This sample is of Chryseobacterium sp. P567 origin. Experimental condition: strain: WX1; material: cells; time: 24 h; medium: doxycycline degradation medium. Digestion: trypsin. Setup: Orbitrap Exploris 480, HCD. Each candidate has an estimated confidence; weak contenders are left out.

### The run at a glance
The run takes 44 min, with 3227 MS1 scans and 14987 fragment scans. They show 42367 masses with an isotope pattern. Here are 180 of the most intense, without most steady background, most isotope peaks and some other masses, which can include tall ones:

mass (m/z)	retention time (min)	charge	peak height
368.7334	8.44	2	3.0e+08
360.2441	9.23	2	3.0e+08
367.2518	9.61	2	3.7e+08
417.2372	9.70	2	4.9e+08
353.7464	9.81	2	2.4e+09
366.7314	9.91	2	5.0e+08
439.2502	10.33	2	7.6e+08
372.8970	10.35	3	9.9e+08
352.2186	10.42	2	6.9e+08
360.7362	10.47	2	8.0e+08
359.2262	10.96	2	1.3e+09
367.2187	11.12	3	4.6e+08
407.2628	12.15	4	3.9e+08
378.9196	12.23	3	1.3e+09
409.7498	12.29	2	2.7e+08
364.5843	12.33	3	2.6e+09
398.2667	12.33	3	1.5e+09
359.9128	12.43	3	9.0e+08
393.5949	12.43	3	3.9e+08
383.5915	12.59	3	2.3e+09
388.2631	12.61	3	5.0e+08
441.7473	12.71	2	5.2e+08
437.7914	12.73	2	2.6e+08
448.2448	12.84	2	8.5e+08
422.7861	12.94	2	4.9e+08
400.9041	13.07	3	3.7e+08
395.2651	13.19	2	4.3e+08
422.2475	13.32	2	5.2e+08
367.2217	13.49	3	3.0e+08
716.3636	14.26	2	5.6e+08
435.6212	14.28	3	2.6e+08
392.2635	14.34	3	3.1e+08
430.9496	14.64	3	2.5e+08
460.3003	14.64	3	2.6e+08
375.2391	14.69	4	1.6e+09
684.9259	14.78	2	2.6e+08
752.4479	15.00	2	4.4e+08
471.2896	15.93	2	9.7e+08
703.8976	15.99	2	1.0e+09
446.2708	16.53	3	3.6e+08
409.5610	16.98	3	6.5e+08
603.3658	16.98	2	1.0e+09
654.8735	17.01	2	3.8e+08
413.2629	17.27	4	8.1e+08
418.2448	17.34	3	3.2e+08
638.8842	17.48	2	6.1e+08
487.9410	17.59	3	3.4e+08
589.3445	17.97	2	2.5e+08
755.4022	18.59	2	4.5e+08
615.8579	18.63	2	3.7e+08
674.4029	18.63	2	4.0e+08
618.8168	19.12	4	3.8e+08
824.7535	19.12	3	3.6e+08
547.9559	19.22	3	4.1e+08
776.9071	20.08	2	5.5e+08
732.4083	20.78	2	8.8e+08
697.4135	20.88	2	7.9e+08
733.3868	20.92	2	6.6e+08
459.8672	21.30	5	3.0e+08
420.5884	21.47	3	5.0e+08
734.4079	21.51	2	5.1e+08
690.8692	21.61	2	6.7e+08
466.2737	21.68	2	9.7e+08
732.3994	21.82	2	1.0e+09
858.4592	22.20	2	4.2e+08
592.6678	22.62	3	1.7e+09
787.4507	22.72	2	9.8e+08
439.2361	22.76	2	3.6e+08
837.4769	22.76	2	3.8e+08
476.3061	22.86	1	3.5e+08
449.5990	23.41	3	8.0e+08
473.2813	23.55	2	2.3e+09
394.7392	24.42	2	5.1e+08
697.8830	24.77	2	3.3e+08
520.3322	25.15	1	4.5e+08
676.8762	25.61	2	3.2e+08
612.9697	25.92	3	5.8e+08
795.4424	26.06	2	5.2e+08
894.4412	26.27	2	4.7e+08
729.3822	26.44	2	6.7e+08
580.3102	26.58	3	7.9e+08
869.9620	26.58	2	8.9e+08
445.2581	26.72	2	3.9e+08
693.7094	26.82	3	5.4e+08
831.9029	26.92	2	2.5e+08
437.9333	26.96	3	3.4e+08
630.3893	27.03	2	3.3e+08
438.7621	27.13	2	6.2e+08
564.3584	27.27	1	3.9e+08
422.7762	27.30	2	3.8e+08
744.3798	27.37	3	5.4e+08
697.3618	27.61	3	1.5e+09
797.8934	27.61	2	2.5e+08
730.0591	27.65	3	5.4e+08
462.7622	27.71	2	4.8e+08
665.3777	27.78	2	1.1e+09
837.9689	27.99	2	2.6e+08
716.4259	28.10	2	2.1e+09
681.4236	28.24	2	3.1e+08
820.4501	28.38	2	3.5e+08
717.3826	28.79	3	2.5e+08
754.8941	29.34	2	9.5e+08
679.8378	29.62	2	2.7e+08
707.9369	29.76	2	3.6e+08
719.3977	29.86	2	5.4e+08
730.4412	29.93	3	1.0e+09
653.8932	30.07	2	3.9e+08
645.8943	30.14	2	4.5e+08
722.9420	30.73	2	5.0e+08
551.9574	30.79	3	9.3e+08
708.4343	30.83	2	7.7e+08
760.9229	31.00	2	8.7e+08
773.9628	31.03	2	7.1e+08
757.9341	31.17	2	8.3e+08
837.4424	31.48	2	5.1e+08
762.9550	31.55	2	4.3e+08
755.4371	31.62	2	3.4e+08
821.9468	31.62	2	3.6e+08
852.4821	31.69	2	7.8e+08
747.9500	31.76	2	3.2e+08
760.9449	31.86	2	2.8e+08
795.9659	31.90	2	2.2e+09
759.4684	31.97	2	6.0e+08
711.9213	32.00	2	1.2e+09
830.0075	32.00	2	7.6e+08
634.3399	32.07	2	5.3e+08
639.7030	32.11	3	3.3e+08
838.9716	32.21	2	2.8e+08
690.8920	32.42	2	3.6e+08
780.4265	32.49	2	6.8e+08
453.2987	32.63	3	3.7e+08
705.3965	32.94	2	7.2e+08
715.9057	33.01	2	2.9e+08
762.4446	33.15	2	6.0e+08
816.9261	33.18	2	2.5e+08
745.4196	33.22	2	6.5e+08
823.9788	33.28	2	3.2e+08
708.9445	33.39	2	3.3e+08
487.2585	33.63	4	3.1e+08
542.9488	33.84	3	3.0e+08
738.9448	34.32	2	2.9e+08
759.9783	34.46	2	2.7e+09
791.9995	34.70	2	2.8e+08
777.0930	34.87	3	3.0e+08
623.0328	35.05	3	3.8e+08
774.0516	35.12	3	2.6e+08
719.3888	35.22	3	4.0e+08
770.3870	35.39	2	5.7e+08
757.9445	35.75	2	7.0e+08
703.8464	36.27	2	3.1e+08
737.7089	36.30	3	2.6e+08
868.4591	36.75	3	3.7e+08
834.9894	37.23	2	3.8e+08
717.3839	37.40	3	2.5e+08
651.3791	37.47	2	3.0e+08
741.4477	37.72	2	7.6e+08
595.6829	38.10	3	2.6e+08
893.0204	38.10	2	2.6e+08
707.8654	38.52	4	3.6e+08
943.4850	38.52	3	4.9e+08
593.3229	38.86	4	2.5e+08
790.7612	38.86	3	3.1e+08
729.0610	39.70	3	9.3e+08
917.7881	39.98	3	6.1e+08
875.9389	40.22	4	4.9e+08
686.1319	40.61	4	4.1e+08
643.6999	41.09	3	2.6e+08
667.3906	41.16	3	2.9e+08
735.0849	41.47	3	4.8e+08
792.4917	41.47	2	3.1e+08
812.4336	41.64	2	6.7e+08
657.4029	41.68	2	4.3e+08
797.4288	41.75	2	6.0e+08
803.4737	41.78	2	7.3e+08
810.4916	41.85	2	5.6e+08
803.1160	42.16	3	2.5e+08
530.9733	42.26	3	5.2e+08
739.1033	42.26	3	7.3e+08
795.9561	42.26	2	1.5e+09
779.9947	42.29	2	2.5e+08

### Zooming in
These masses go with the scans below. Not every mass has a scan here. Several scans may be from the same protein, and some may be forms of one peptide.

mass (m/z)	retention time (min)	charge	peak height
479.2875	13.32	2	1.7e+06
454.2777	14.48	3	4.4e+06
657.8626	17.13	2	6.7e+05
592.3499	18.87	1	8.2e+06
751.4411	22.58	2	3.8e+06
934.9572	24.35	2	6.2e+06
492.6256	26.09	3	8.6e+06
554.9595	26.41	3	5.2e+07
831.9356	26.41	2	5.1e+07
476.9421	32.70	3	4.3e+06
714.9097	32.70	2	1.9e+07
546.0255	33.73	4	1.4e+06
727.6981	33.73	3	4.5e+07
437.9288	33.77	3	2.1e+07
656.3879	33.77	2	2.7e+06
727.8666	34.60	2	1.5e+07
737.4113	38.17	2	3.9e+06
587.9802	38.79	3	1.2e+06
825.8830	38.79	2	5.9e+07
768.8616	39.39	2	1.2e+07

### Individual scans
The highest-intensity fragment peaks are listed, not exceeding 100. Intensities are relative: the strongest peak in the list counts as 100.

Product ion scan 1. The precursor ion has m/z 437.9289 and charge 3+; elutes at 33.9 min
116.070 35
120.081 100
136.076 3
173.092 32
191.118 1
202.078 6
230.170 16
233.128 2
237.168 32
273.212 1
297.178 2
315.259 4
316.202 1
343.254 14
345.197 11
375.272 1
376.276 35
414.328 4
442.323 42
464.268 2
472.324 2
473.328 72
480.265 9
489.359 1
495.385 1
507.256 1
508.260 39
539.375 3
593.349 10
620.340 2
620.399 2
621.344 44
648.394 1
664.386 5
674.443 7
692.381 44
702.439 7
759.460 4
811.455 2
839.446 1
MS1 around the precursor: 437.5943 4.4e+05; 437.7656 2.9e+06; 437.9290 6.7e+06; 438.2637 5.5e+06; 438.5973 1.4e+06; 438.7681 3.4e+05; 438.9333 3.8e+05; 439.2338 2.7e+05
Candidate: (tmt)-DYIAFPK(tmt)
Probability correct: 85%
Not ruled out: something else (15%)
Marked peaks: 120.081 -> immonium F; 473.328 -> y2; 621.344 -> b3; 692.381 -> b4; 508.260 -> b2; 376.276 -> y1; 237.168 -> y2++; 230.170 -> whole tag; 345.197 -> b1; 593.349 -> a3; 480.265 -> a2; 664.386 -> a4; 136.076 -> immonium Y; 620.399 -> y3; 811.455 -> a5; 839.446 -> b5

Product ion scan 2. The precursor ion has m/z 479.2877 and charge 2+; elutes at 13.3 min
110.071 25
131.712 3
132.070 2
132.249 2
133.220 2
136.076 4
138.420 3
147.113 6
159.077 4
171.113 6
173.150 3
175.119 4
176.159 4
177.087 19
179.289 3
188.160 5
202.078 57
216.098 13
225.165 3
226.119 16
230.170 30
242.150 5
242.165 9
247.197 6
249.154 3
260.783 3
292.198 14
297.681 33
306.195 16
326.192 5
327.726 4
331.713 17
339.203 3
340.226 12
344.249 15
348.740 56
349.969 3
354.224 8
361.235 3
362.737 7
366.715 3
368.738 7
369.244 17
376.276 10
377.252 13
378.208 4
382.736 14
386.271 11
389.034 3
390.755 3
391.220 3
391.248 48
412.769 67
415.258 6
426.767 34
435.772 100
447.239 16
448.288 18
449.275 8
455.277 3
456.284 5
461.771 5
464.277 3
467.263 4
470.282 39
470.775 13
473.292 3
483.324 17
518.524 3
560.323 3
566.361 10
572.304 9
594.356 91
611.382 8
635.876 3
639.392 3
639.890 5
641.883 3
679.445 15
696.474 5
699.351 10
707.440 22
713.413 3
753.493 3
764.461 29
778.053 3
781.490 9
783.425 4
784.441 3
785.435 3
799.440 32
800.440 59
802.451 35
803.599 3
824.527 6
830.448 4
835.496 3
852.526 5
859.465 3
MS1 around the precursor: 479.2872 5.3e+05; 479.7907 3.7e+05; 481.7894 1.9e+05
Candidate: (tmt)-RPQIGAS
Probability correct: 95%
Marked peaks: 594.356 -> b3-NH3; 391.248 -> b5++; 470.282 -> precursor-H2O++; 426.767 -> b6++; 230.170 -> whole tag; 764.461 -> b5-NH3; 707.440 -> b4-NH3; 177.087 -> y2; 483.324 -> b2; 382.736 -> b5-NH3++; 470.775 -> precursor-NH3++; 216.098 -> y3-H2O; 386.271 -> b1; 572.304 -> y6; 781.490 -> b5; 611.382 -> b3; 354.224 -> b4-NH3++; 362.737 -> b4++; 824.527 -> a6; 852.526 -> b6; 242.150 -> internal IGA; 159.077 -> y2-H2O; 467.263 -> internal PQIGA; 339.203 -> internal PQI; 835.496 -> b6-NH3; 753.493 -> a5

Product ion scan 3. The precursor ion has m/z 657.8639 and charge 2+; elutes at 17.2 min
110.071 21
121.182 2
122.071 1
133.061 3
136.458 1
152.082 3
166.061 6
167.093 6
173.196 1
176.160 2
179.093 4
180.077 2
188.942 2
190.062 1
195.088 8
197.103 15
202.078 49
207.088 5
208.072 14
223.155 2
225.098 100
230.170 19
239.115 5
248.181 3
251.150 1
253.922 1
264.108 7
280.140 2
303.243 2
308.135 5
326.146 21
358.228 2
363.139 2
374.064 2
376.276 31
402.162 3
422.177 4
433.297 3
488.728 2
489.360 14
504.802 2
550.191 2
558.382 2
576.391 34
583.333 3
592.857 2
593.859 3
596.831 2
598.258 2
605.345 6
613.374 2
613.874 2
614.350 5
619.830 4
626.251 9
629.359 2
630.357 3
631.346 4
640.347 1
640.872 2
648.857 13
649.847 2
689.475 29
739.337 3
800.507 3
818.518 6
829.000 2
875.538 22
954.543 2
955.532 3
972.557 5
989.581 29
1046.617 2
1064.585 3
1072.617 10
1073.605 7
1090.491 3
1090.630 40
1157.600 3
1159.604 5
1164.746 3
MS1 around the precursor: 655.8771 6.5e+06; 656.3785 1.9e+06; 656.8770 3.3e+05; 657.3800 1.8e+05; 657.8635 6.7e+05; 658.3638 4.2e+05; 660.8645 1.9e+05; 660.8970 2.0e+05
Candidate: SHTNGELSLK(tmt)
Probability correct: 99%
Marked peaks: 225.098 -> b2; 1090.630 -> y8; 576.391 -> y3; 376.276 -> y1; 689.475 -> y4; 989.581 -> y7; 875.538 -> y6; 110.071 -> immonium H; 326.146 -> b3; 230.170 -> whole tag; 197.103 -> a2; 489.360 -> y2; 648.857 -> precursor-H2O++; 1072.617 -> y8-H2O; 626.251 -> b6; 1073.605 -> y8-NH3; 605.345 -> y9-H2O++; 818.518 -> y5; 972.557 -> y7-NH3; 614.350 -> y9++; 308.135 -> b3-H2O; 207.088 -> b2-H2O; 239.115 -> internal HT; 422.177 -> b4-H2O; 402.162 -> internal TNGE; 739.337 -> b7; 800.507 -> y5-H2O; 558.382 -> y3-H2O; 598.258 -> a6

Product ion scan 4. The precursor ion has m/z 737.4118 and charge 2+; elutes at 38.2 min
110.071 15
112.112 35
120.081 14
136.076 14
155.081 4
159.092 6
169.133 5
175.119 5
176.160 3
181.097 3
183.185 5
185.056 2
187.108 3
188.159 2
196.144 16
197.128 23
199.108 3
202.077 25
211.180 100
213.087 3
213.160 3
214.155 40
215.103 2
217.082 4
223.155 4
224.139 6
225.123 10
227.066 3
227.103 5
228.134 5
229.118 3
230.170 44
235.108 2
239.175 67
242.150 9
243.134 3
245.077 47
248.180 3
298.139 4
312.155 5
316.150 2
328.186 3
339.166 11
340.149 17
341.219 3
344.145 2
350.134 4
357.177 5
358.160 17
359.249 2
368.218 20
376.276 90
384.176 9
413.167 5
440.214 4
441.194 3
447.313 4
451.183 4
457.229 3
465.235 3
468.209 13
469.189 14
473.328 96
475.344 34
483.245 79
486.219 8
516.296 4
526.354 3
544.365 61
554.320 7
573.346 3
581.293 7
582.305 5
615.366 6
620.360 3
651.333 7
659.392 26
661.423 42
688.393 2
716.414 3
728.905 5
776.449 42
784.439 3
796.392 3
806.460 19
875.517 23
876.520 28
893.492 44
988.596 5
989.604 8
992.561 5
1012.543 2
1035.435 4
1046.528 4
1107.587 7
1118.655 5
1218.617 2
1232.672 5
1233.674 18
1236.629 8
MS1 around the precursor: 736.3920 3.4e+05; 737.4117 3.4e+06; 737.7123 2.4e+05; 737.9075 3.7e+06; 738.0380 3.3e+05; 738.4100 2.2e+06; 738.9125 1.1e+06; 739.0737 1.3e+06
Candidate: QIDELVDWVK(tmt)
Probability correct: 99%
Marked peaks: 376.276 -> y1; 230.170 -> whole tag; 776.449 -> y4; 661.423 -> y3; 214.155 -> a2; 475.344 -> y2; 875.517 -> y5; 340.149 -> b3-NH3; 358.160 -> internal IDE; 469.189 -> b4-NH3; 468.209 -> b4-H2O; 339.166 -> b3-H2O; 225.123 -> b2-NH3; 242.150 -> b2; 486.219 -> b4; 581.293 -> b5-H2O; 159.092 -> immonium W; 224.139 -> b2-H2O; 988.596 -> y6; 1232.672 -> y8; 357.177 -> b3; 328.186 -> internal LVD; 457.229 -> internal DELV; 359.249 -> y1-NH3

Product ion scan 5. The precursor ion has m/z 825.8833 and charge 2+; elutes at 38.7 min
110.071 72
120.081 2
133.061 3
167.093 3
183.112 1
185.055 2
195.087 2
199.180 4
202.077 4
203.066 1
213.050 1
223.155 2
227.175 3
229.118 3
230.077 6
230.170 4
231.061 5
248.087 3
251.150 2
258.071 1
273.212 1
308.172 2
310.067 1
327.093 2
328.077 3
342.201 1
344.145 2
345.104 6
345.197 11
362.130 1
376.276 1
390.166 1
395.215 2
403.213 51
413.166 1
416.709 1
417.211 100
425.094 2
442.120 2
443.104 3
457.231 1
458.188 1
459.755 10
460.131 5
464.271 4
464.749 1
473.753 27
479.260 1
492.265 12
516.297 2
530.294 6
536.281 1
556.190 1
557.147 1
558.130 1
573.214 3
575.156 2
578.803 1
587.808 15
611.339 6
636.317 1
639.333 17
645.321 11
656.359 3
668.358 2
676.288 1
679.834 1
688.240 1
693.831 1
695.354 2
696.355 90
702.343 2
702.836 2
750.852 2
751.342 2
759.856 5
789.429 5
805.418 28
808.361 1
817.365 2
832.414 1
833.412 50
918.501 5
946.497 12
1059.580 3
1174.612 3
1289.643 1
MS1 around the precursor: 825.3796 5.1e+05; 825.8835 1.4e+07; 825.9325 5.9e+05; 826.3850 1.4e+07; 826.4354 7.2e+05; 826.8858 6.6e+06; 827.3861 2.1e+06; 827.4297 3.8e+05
Candidate: (tmt)-DFFGHLLDDNDN
Probability correct: 99%
Marked peaks: 696.355 -> b4; 110.071 -> immonium H; 833.412 -> b5; 805.418 -> a5; 473.753 -> b6++; 639.333 -> b3; 587.808 -> b8++; 492.265 -> b2; 946.497 -> b6; 645.321 -> b9++; 345.197 -> b1; 345.104 -> y3-NH3; 230.077 -> y2-H2O; 530.294 -> b7++; 611.339 -> a3; 460.131 -> y4-NH3; 231.061 -> y2-NH3; 918.501 -> a6; 759.856 -> b11++; 230.170 -> whole tag; 199.180 -> internal LL-CO; 464.271 -> a2; 1059.580 -> b7; 167.093 -> internal GH-CO; 133.061 -> y1; 248.087 -> y2; 227.175 -> internal LL; 1174.612 -> b8; 229.118 -> internal LD; 251.150 -> internal HL; 817.365 -> precursor-NH3++; 751.342 -> b11-NH3++; 344.145 -> internal LDD; 195.087 -> internal GH; 308.172 -> internal GHL; 702.343 -> b10++; 120.081 -> immonium F; 575.156 -> y5-NH3; 668.358 -> a4; 223.155 -> internal HL-CO; 750.852 -> b11-H2O++; 578.803 -> b8-H2O++; 458.188 -> internal LDDN; 1289.643 -> b9; 362.130 -> y3; 479.260 -> internal HLLD; 464.749 -> b6-H2O++; 636.317 -> b9-H2O++; 693.831 -> b10-NH3++; 688.240 -> y6-NH3; 342.201 -> internal LLD; 457.231 -> internal LLDD

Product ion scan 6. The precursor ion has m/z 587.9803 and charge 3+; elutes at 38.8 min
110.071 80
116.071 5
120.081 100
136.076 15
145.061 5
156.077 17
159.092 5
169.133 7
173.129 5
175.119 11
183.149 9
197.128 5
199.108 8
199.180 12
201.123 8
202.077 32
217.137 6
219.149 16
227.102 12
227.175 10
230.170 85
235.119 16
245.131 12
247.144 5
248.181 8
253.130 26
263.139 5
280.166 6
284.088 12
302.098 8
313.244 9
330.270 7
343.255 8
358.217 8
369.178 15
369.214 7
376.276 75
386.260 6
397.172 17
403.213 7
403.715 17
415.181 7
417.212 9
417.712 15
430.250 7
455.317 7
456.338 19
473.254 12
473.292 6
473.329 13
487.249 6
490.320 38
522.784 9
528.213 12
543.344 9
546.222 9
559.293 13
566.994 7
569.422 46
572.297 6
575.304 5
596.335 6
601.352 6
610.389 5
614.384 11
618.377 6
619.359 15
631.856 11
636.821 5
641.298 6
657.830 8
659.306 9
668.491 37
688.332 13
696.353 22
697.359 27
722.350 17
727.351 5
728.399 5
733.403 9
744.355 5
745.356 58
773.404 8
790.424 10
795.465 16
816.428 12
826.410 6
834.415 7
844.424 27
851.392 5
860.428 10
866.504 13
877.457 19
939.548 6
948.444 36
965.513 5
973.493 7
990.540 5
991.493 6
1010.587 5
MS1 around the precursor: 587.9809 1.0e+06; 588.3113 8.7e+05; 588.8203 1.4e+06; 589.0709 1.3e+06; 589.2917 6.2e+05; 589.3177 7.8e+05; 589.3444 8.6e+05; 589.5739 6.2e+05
Candidate: EGDLMLILSGNENK(tmt)
Probability correct: 99%
Marked peaks: 230.170 -> whole tag; 376.276 -> y1; 490.320 -> y2; 877.457 -> y6; 397.172 -> b4-H2O; 619.359 -> y3; 528.213 -> b5-H2O; 284.088 -> b3-H2O; 790.424 -> y5; 860.428 -> y6-NH3; 659.306 -> b6; 733.403 -> y4; 546.222 -> b5; 773.404 -> y5-NH3; 302.098 -> b3; 415.181 -> b4; 473.292 -> y2-NH3; 601.352 -> y3-H2O; 641.298 -> b6-H2O; 990.540 -> y7

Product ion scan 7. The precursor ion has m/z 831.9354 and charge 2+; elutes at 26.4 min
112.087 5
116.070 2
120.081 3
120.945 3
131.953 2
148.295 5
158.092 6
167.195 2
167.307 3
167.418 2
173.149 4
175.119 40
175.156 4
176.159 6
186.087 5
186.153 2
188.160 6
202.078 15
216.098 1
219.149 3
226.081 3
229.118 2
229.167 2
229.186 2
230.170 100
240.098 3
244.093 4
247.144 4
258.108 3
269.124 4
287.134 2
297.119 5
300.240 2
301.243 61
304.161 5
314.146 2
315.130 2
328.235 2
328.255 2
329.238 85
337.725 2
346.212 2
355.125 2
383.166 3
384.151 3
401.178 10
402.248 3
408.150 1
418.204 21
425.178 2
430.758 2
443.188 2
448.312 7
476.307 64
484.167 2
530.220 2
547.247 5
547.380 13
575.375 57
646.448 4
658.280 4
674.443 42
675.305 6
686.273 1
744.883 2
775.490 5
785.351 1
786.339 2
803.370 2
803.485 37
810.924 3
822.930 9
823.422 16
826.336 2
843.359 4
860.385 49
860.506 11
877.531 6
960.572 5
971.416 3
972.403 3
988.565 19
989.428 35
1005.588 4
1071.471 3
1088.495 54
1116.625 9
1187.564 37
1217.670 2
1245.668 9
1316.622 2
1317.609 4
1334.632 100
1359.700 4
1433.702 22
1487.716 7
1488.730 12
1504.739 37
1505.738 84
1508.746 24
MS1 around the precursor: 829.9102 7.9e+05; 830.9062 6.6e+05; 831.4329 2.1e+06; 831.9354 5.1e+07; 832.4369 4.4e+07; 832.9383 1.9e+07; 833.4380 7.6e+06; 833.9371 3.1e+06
Candidate: (tmt)-VFVVEGQQENER
Probability correct: 99%
Marked peaks: 1334.632 -> y11; 230.170 -> whole tag; 329.238 -> b1; 476.307 -> b2; 301.243 -> a1; 575.375 -> b3; 1088.495 -> y9; 860.385 -> y7; 674.443 -> b4; 175.119 -> y1; 1187.564 -> y10; 803.485 -> b5; 989.428 -> y8; 418.204 -> y3; 988.565 -> b7; 823.422 -> precursor-NH3++; 547.380 -> a3; 860.506 -> b6; 401.178 -> y3-NH3; 822.930 -> precursor-H2O++; 1116.625 -> b8; 1245.668 -> b9; 448.312 -> a2; 158.092 -> y1-NH3; 675.305 -> y5; 960.572 -> a7; 304.161 -> y2; 547.247 -> y4; 297.119 -> internal EGQ-H2O; 112.087 -> immonium R-NH3; 186.087 -> internal GQ; 775.490 -> a5; 843.359 -> y7-NH3; 1359.700 -> b10; 244.093 -> internal EN; 1317.609 -> y11-NH3; 247.144 -> internal FV; 646.448 -> a4; 658.280 -> y5-NH3; 971.416 -> y8-H2O; 972.403 -> y8-NH3; 219.149 -> internal FV-CO; 258.108 -> internal QE; 240.098 -> internal QE-H2O; 1071.471 -> y9-NH3; 120.081 -> immonium F; 226.081 -> internal EN-H2O; 1316.622 -> y11-H2O; 803.370 -> y6; 315.130 -> internal EGQ; 530.220 -> y4-NH3; 287.134 -> y2-NH3; 229.118 -> internal VE; 443.188 -> internal EGQQ; 786.339 -> y6-NH3; 314.146 -> internal GQQ; 346.212 -> internal FVV; 1217.670 -> a9; 785.351 -> y6-H2O; 216.098 -> internal EN-CO

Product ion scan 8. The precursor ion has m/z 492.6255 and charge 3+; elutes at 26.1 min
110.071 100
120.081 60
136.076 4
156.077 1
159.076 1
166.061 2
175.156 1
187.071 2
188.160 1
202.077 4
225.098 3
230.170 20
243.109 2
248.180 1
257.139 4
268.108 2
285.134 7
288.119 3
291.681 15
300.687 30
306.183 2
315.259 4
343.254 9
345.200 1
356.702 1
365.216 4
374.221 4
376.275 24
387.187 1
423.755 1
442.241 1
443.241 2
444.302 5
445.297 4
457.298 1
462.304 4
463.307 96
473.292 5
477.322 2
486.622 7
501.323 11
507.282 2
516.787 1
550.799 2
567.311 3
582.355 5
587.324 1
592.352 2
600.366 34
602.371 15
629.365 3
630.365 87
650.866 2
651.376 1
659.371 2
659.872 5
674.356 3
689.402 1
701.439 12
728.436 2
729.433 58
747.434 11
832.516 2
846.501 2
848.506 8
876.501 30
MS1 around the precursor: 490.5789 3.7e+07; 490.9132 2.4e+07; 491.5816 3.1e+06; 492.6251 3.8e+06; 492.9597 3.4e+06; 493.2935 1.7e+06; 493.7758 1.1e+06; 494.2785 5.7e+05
Candidate: (tmt)-ITGEVFHSK(tmt)
Probability correct: 99%
Marked peaks: 110.071 -> immonium H; 463.307 -> y2; 630.365 -> b4; 120.081 -> immonium F; 729.433 -> b5; 600.366 -> y3; 876.501 -> b6; 300.687 -> y3++; 376.275 -> y1; 230.170 -> whole tag; 291.681 -> y3-H2O++; 602.371 -> a4; 701.439 -> a5; 501.323 -> b3; 747.434 -> y4; 343.254 -> b1; 848.506 -> a6; 486.622 -> precursor-H2O+++; 285.134 -> internal FH; 444.302 -> b2; 582.355 -> y3-H2O; 445.297 -> y2-H2O; 374.221 -> y4++; 315.259 -> a1; 365.216 -> y4-H2O++; 257.139 -> internal FH-CO; 567.311 -> y8++; 225.098 -> internal HS; 288.119 -> internal TGE; 507.282 -> b7++; 187.071 -> internal GE; 550.799 -> b8++; 846.501 -> y5; 423.755 -> y5++; 159.076 -> internal TG; 516.787 -> y7++; 387.187 -> internal TGEV

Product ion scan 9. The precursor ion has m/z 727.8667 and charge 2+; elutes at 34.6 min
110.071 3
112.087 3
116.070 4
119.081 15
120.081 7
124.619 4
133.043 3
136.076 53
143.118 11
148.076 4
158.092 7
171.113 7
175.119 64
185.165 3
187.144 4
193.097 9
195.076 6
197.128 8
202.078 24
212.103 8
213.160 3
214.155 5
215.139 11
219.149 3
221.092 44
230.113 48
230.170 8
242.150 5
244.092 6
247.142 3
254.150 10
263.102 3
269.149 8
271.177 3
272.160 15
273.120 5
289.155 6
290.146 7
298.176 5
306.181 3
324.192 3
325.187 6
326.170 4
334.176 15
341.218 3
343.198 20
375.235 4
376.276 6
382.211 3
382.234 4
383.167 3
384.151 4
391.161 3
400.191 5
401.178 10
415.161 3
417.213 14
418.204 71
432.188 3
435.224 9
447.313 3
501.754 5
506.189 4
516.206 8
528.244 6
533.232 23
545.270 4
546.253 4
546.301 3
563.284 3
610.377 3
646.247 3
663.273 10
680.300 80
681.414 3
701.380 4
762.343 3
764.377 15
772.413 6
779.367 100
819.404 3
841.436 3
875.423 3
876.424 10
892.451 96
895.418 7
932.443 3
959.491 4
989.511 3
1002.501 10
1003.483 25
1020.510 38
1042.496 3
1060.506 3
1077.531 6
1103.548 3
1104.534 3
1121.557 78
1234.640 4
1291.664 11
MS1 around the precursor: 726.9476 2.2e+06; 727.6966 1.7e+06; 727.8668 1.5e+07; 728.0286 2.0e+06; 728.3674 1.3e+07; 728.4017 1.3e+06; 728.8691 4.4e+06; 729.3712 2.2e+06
Candidate: YGITQLVFDQDR
Probability correct: 99%
Marked peaks: 779.367 -> y6; 892.451 -> y7; 680.300 -> y5; 1121.557 -> y9; 418.204 -> y3; 175.119 -> y1; 136.076 -> immonium Y; 230.113 -> internal TQ; 221.092 -> b2; 1020.510 -> y8; 1003.483 -> y8-NH3; 533.232 -> y4; 343.198 -> internal ITQ; 334.176 -> b3; 272.160 -> internal GIT; 417.213 -> b4-H2O; 1291.664 -> y11; 215.139 -> internal IT; 143.118 -> internal GI-CO; 401.178 -> y3-NH3; 663.273 -> y5-NH3; 1002.501 -> y8-H2O; 254.150 -> internal GIT-H2O; 435.224 -> b4; 193.097 -> a2; 212.103 -> internal TQ-H2O; 197.128 -> internal IT-H2O; 516.206 -> y4-NH3; 171.113 -> internal GI; 290.146 -> y2; 120.081 -> immonium F; 158.092 -> y1-NH3; 325.187 -> internal ITQ-H2O; 244.092 -> internal DQ; 273.120 -> y2-NH3; 214.155 -> internal QL-CO; 242.150 -> internal QL; 501.754 -> y8-H2O++; 400.191 -> y3-H2O; 187.144 -> internal IT-CO; 1234.640 -> y10; 506.189 -> internal FDQD; 545.270 -> b5-H2O; 546.253 -> b5-NH3; 213.160 -> internal LV; 219.149 -> internal VF-CO; 341.218 -> internal QLV; 185.165 -> internal LV-CO; 563.284 -> b5; 1103.548 -> y9-H2O; 112.087 -> immonium R-NH3; 306.181 -> a3; 875.423 -> y7-NH3; 247.142 -> internal VF; 391.161 -> internal FDQ; 762.343 -> y6-NH3; 263.102 -> internal FD; 1104.534 -> y9-NH3

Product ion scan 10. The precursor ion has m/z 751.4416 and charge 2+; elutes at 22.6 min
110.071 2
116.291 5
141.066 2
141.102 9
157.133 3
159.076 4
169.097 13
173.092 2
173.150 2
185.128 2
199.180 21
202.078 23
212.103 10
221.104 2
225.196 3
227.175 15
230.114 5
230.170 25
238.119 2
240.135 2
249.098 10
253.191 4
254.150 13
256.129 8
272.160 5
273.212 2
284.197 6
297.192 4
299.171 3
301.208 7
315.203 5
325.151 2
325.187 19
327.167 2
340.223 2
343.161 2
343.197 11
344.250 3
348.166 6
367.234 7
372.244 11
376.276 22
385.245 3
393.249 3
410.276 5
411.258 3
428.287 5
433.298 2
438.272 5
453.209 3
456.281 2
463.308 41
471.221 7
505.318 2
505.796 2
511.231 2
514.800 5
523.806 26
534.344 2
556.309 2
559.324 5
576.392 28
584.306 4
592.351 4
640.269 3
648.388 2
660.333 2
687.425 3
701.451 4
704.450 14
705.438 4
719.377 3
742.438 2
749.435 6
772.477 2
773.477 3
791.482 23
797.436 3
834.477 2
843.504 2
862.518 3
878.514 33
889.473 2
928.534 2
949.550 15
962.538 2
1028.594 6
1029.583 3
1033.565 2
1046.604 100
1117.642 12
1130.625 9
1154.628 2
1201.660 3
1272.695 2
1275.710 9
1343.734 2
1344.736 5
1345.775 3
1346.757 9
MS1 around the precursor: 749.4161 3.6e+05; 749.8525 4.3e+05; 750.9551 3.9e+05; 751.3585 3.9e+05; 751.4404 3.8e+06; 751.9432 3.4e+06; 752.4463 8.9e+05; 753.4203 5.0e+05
Candidate: ILGTAPASSQLSK(tmt)
Probability correct: 99%
Marked peaks: 1046.604 -> y8; 463.308 -> y2; 878.514 -> y6; 576.392 -> y3; 523.806 -> y8++; 230.170 -> whole tag; 791.482 -> y5; 376.276 -> y1; 199.180 -> a2; 949.550 -> y7; 227.175 -> b2; 704.450 -> y4; 169.097 -> internal AP; 254.150 -> internal LGT-H2O; 1117.642 -> y9; 343.197 -> internal LGTA; 212.103 -> internal GTA-H2O; 141.102 -> internal AP-CO; 1275.710 -> y11; 256.129 -> internal PAS; 367.234 -> b4-H2O; 471.221 -> internal PASSQ; 284.197 -> b3; 1028.594 -> y8-H2O; 559.324 -> y9++; 428.287 -> a5; 230.114 -> internal GTA; 272.160 -> internal LGT; 514.800 -> y8-H2O++; 438.272 -> b5-H2O; 584.306 -> internal PASSQL; 159.076 -> internal GT; 385.245 -> b4; 1201.660 -> y10-NH3; 1029.583 -> y8-NH3; 687.425 -> y4-NH3; 773.477 -> y5-H2O; 240.135 -> internal APA; 238.119 -> internal PAS-H2O; 742.438 -> precursor-H2O++; 343.161 -> internal PASS; 141.066 -> internal GT-H2O; 327.167 -> internal GTAP; 456.281 -> b5; 173.092 -> internal TA

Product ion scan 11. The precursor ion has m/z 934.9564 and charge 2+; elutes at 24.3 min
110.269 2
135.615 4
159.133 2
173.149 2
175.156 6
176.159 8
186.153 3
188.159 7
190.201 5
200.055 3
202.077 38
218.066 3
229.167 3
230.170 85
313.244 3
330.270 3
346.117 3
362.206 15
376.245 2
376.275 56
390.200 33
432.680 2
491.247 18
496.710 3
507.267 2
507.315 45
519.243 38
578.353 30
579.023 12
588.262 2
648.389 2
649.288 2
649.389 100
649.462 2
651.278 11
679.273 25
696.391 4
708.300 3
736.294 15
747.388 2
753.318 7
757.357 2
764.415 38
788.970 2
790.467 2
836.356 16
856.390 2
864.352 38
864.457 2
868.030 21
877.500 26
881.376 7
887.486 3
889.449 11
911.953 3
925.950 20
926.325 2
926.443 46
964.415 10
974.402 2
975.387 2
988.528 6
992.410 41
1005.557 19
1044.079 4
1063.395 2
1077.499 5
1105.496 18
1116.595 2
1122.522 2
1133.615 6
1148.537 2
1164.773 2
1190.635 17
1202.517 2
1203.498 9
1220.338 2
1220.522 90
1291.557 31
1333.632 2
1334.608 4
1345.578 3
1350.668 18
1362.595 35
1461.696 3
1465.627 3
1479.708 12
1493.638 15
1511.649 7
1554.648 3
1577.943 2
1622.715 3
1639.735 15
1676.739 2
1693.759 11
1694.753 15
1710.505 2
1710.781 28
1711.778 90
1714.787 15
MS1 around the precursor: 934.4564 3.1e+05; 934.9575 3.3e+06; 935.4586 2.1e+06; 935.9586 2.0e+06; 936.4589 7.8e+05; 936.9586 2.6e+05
Candidate: (tmt)-C(cam)EC(cam)GQQLDAAMK(tmt)
Probability correct: 99%
Marked peaks: 649.389 -> y4; 1220.522 -> b8; 230.170 -> whole tag; 376.275 -> y1; 926.443 -> precursor-NH3++; 507.315 -> y2; 992.410 -> b6; 519.243 -> b2; 764.415 -> y5; 864.352 -> b5; 1362.595 -> b10; 390.200 -> b1; 1291.557 -> b9; 578.353 -> y3; 877.500 -> y6; 679.273 -> b3; 925.950 -> precursor-H2O++; 1005.557 -> y7; 1105.496 -> b7; 1350.668 -> y10; 491.247 -> a2; 1190.635 -> y9; 836.356 -> a5; 736.294 -> b4; 362.206 -> a1; 1493.638 -> b11; 1479.708 -> y11; 651.278 -> a3; 964.415 -> a6; 1203.498 -> b8-NH3; 988.528 -> y7-NH3; 1133.615 -> y8; 1077.499 -> a7; 1334.608 -> a10; 1345.578 -> b10-NH3; 1461.696 -> y11-H2O; 708.300 -> a4; 346.117 -> internal C(cam)GQ; 974.402 -> b6-H2O; 1116.595 -> y8-NH3; 1202.517 -> b8-H2O; 975.387 -> b6-NH3; 1333.632 -> y10-NH3; 747.388 -> y5-NH3

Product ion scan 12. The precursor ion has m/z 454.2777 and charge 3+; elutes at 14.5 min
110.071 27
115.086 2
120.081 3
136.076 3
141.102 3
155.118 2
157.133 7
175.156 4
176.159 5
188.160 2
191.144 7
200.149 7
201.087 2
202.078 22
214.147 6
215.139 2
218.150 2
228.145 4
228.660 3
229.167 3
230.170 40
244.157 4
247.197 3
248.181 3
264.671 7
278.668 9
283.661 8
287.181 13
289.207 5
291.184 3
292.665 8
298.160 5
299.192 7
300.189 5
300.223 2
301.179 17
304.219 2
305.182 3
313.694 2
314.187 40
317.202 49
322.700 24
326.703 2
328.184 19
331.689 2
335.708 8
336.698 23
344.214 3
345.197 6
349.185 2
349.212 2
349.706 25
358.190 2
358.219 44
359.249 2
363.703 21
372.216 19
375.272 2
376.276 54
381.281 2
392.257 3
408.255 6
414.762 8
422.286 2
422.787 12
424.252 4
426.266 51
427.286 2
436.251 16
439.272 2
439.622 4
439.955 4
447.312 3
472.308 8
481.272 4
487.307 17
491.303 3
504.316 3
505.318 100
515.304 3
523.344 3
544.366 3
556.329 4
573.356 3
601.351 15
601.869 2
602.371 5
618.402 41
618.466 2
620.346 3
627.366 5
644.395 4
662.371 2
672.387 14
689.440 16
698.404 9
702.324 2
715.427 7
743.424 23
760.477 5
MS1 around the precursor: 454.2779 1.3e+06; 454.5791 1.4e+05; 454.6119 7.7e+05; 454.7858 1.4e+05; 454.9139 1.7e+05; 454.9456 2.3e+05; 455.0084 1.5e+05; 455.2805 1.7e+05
Candidate: GQK(tmt)EAIEK(tmt)
Probability correct: 90%
Marked peaks: 505.318 -> y2; 376.276 -> y1; 618.402 -> y3; 230.170 -> whole tag; 743.424 -> b5; 336.698 -> b4++; 363.703 -> b5-NH3++; 372.216 -> b5++; 328.184 -> b4-NH3++; 487.307 -> y2-H2O; 689.440 -> y4; 672.387 -> b4; 715.427 -> a5; 244.157 -> y2-H2O++; 644.395 -> a4; 359.249 -> y1-NH3

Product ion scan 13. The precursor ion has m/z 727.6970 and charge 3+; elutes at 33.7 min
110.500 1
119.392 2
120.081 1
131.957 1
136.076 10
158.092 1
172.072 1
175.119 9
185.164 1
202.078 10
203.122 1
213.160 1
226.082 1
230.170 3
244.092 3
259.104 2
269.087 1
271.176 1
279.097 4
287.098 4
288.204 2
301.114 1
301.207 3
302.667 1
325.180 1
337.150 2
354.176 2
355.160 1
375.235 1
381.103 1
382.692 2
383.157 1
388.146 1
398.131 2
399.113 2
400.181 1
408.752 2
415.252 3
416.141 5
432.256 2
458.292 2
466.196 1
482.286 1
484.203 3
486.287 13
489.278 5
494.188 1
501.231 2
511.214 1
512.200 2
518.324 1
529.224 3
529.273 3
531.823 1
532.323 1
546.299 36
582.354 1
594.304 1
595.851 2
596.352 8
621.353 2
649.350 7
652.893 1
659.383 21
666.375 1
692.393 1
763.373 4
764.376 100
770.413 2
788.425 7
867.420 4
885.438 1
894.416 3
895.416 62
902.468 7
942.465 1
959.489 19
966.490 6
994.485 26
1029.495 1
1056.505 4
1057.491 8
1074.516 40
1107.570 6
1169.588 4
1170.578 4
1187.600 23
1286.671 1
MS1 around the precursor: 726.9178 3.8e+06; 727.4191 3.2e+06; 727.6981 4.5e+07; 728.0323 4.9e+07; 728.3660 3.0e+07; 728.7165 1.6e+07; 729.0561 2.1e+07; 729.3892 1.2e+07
Candidate: (tmt)-ANAYDMVLN(deam)GNEIGGGSIR
Probability correct: 90%
Marked peaks: 764.376 -> b5; 895.416 -> b6; 1074.516 -> y11; 546.299 -> y6; 994.485 -> b7; 1187.600 -> y12; 659.383 -> y7; 959.489 -> y10; 486.287 -> b3; 136.076 -> immonium Y; 175.119 -> y1; 1057.491 -> y11-NH3; 902.468 -> y9; 649.350 -> b4; 788.425 -> y8; 1107.570 -> b8; 966.490 -> a7; 416.141 -> internal N(deam)GNE; 489.278 -> y5; 867.420 -> a6; 287.098 -> internal N(deam)GN; 1170.578 -> y12-NH3; 1056.505 -> y11-H2O; 1169.588 -> y12-H2O; 279.097 -> internal YD; 415.252 -> b2; 529.273 -> y6-NH3; 301.207 -> b1; 244.092 -> internal NE; 230.170 -> whole tag; 458.292 -> a3; 621.353 -> a4; 770.413 -> y8-H2O; 432.256 -> y4; 288.204 -> y2; 259.104 -> internal GGGS; 226.082 -> internal NE-H2O; 158.092 -> y1-NH3; 1286.671 -> y13; 942.465 -> y10-NH3; 594.304 -> y12++; 185.164 -> internal VL-CO; 885.438 -> y9-NH3; 400.181 -> internal LN(deam)GN; 301.114 -> internal GNE; 213.160 -> internal VL; 172.072 -> internal GN; 271.176 -> y2-NH3; 375.235 -> y3

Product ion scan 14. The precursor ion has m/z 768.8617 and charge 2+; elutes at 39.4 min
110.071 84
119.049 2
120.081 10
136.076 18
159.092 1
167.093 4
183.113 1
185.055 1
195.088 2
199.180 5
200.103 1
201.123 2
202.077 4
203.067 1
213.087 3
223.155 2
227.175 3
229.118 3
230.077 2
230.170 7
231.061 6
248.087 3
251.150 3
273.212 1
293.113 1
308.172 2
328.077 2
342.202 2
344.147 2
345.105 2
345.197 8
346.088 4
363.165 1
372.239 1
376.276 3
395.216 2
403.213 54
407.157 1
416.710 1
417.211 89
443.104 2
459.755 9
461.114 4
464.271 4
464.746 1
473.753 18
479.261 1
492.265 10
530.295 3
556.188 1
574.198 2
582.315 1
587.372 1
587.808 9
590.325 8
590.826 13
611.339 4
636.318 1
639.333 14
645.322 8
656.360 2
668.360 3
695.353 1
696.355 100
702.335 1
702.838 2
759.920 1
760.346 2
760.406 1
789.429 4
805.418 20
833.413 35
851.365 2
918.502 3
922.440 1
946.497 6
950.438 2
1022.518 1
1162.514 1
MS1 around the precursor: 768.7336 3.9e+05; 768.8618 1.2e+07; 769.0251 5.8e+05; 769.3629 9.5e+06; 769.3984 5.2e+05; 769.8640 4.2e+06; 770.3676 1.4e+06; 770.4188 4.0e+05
Against scan 5, the neutral mass is about 114.04 Da lighter. Recurring here: that scan's b3, b4, b5, b6, b6++, b7++, b8++ and b9++. Moved by the same mass: scan 5's y3 to 248.087 (y2 here).
Candidate: (tmt)-DFFGHLLDDND
Probability correct: 99%
Marked peaks: 696.355 -> b4; 417.211 -> b5++; 110.071 -> immonium H; 833.413 -> b5; 805.418 -> a5; 473.753 -> b6++; 639.333 -> b3; 120.081 -> immonium F; 492.265 -> b2; 587.808 -> b8++; 345.197 -> b1; 645.322 -> b9++; 230.170 -> whole tag; 946.497 -> b6; 231.061 -> y2-NH3; 199.180 -> internal LL-CO; 611.339 -> a3; 167.093 -> internal GH-CO; 464.271 -> a2; 461.114 -> y4-NH3; 346.088 -> y3-NH3; 248.087 -> y2; 229.118 -> internal LD; 530.295 -> b7++; 227.175 -> internal LL; 918.502 -> a6; 251.150 -> internal HL; 668.360 -> a4; 574.198 -> y5-NH3; 344.147 -> internal LDD; 230.077 -> y2-H2O; 760.346 -> precursor-NH3++; 308.172 -> internal GHL; 195.088 -> internal GH; 223.155 -> internal HL-CO; 342.202 -> internal LLD; 201.123 -> internal LD-CO; 345.105 -> y3-H2O; 636.318 -> b9-H2O++; 464.746 -> b6-H2O++; 479.261 -> internal HLLD

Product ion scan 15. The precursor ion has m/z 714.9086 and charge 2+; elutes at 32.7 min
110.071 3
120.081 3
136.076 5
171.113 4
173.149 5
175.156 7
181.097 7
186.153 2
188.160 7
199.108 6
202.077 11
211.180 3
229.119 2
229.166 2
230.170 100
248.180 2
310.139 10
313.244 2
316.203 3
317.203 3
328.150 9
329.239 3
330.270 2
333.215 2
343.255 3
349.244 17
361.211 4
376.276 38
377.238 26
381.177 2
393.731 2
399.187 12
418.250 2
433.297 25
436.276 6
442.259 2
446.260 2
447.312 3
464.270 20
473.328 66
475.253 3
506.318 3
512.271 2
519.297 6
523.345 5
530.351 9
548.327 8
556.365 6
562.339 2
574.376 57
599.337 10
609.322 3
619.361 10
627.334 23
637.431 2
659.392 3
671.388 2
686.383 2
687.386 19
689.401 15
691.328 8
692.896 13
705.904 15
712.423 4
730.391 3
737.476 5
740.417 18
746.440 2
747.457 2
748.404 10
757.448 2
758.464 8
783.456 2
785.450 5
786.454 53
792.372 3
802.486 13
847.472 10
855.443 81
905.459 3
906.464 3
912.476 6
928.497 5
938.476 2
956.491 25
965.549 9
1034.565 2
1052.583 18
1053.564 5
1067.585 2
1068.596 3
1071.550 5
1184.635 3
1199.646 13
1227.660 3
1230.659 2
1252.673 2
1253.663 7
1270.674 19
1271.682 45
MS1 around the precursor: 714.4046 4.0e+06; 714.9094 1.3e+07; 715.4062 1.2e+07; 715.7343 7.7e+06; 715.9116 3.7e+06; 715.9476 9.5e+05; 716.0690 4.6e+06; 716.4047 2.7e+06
Candidate: (tmt)-FSYLDTPK(tmt)
Probability correct: 99%
Marked peaks: 230.170 -> whole tag; 855.443 -> b5; 473.328 -> y2; 574.376 -> y3; 376.276 -> y1; 377.238 -> b1; 956.491 -> b6; 627.334 -> b3; 464.270 -> b2; 740.417 -> b4; 1052.583 -> y7; 349.244 -> a1; 689.401 -> y4; 705.904 -> precursor-H2O++; 802.486 -> y5; 599.337 -> a3; 965.549 -> y6; 181.097 -> internal TP-H2O; 199.108 -> internal TP; 556.365 -> y3-H2O; 436.276 -> a2; 136.076 -> immonium Y; 928.497 -> a6; 712.423 -> a4; 171.113 -> internal TP-CO; 609.322 -> b3-H2O; 120.081 -> immonium F; 671.388 -> y4-H2O; 229.119 -> internal LD; 938.476 -> b6-H2O; 446.260 -> b2-H2O; 1034.565 -> y7-H2O
Likely co-fragmented peptide: (tmt)-STTPAVPTEAIVEADGK(tmt), 3+, precursor 715.40. Ions: 418.250 -> b2; 433.297 -> y2; 519.297 -> b3; 548.327 -> y3; 619.361 -> y4; 687.386 -> b5; 748.404 -> y5; 786.454 -> b6; 847.472 -> y6; 1184.635 -> b10

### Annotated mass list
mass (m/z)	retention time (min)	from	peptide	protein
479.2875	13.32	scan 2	(tmt)-RPQIGAS	aspS
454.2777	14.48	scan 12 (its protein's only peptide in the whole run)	GQK(tmt)EAIEK(tmt)	Phytase (A0A411DSR7) (rests on one peptide)
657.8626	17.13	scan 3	SHTNGELSLK(tmt)	aspS
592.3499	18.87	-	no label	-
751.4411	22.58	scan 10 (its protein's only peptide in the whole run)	ILGTAPASSQLSK(tmt)	YjgP/YjgQ family permease (A0A411DRB7) (rests on one peptide)
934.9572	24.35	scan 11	(tmt)-C(cam)EC(cam)GQQLDAAMK(tmt)	ribA
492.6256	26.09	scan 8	(tmt)-ITGEVFHSK(tmt)	ribA
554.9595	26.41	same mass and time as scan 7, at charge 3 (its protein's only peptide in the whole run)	(tmt)-VFVVEGQQENER	RNA methyltransferase (A0A411DNK7) (rests on one peptide)
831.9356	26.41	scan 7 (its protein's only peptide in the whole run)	(tmt)-VFVVEGQQENER	RNA methyltransferase (A0A411DNK7) (rests on one peptide)
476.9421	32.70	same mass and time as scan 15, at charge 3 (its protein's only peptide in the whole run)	(tmt)-FSYLDTPK(tmt)	mnmG (rests on one peptide)
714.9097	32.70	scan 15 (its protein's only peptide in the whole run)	(tmt)-FSYLDTPK(tmt)	mnmG (rests on one peptide)
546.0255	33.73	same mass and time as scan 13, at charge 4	(tmt)-ANAYDMVLN(deam)GNEIGGGSIR	aspS
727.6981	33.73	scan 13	(tmt)-ANAYDMVLN(deam)GNEIGGGSIR	aspS
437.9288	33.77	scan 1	(tmt)-DYIAFPK(tmt)	aspS
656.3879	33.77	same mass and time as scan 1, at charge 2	(tmt)-DYIAFPK(tmt)	aspS
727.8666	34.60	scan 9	YGITQLVFDQDR	aspS
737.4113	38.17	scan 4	QIDELVDWVK(tmt)	aspS
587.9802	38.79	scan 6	EGDLMLILSGNENK(tmt)	aspS
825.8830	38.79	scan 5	(tmt)-DFFGHLLDDNDN	ribA
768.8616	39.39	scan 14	(tmt)-DFFGHLLDDND	ribA

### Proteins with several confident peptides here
- Scans 1, 2, 3, 4, 6, 9 and 13: 7 peptides of Aspartate--tRNA ligase (aspS, A0A411DI37, Chryseobacterium indologenes). These scans cover residues 4-13, 43-54, 331-347, 384-397, 468-486 and 547-553 of its 584 residues.
- Scans 5, 8, 11 and 14: 4 peptides of GTP cyclohydrolase-2 (ribA, A0A411DSF4, Chryseobacterium indologenes). These scans cover residues 55-63, 65-76 and 187-198 of its 198 residues.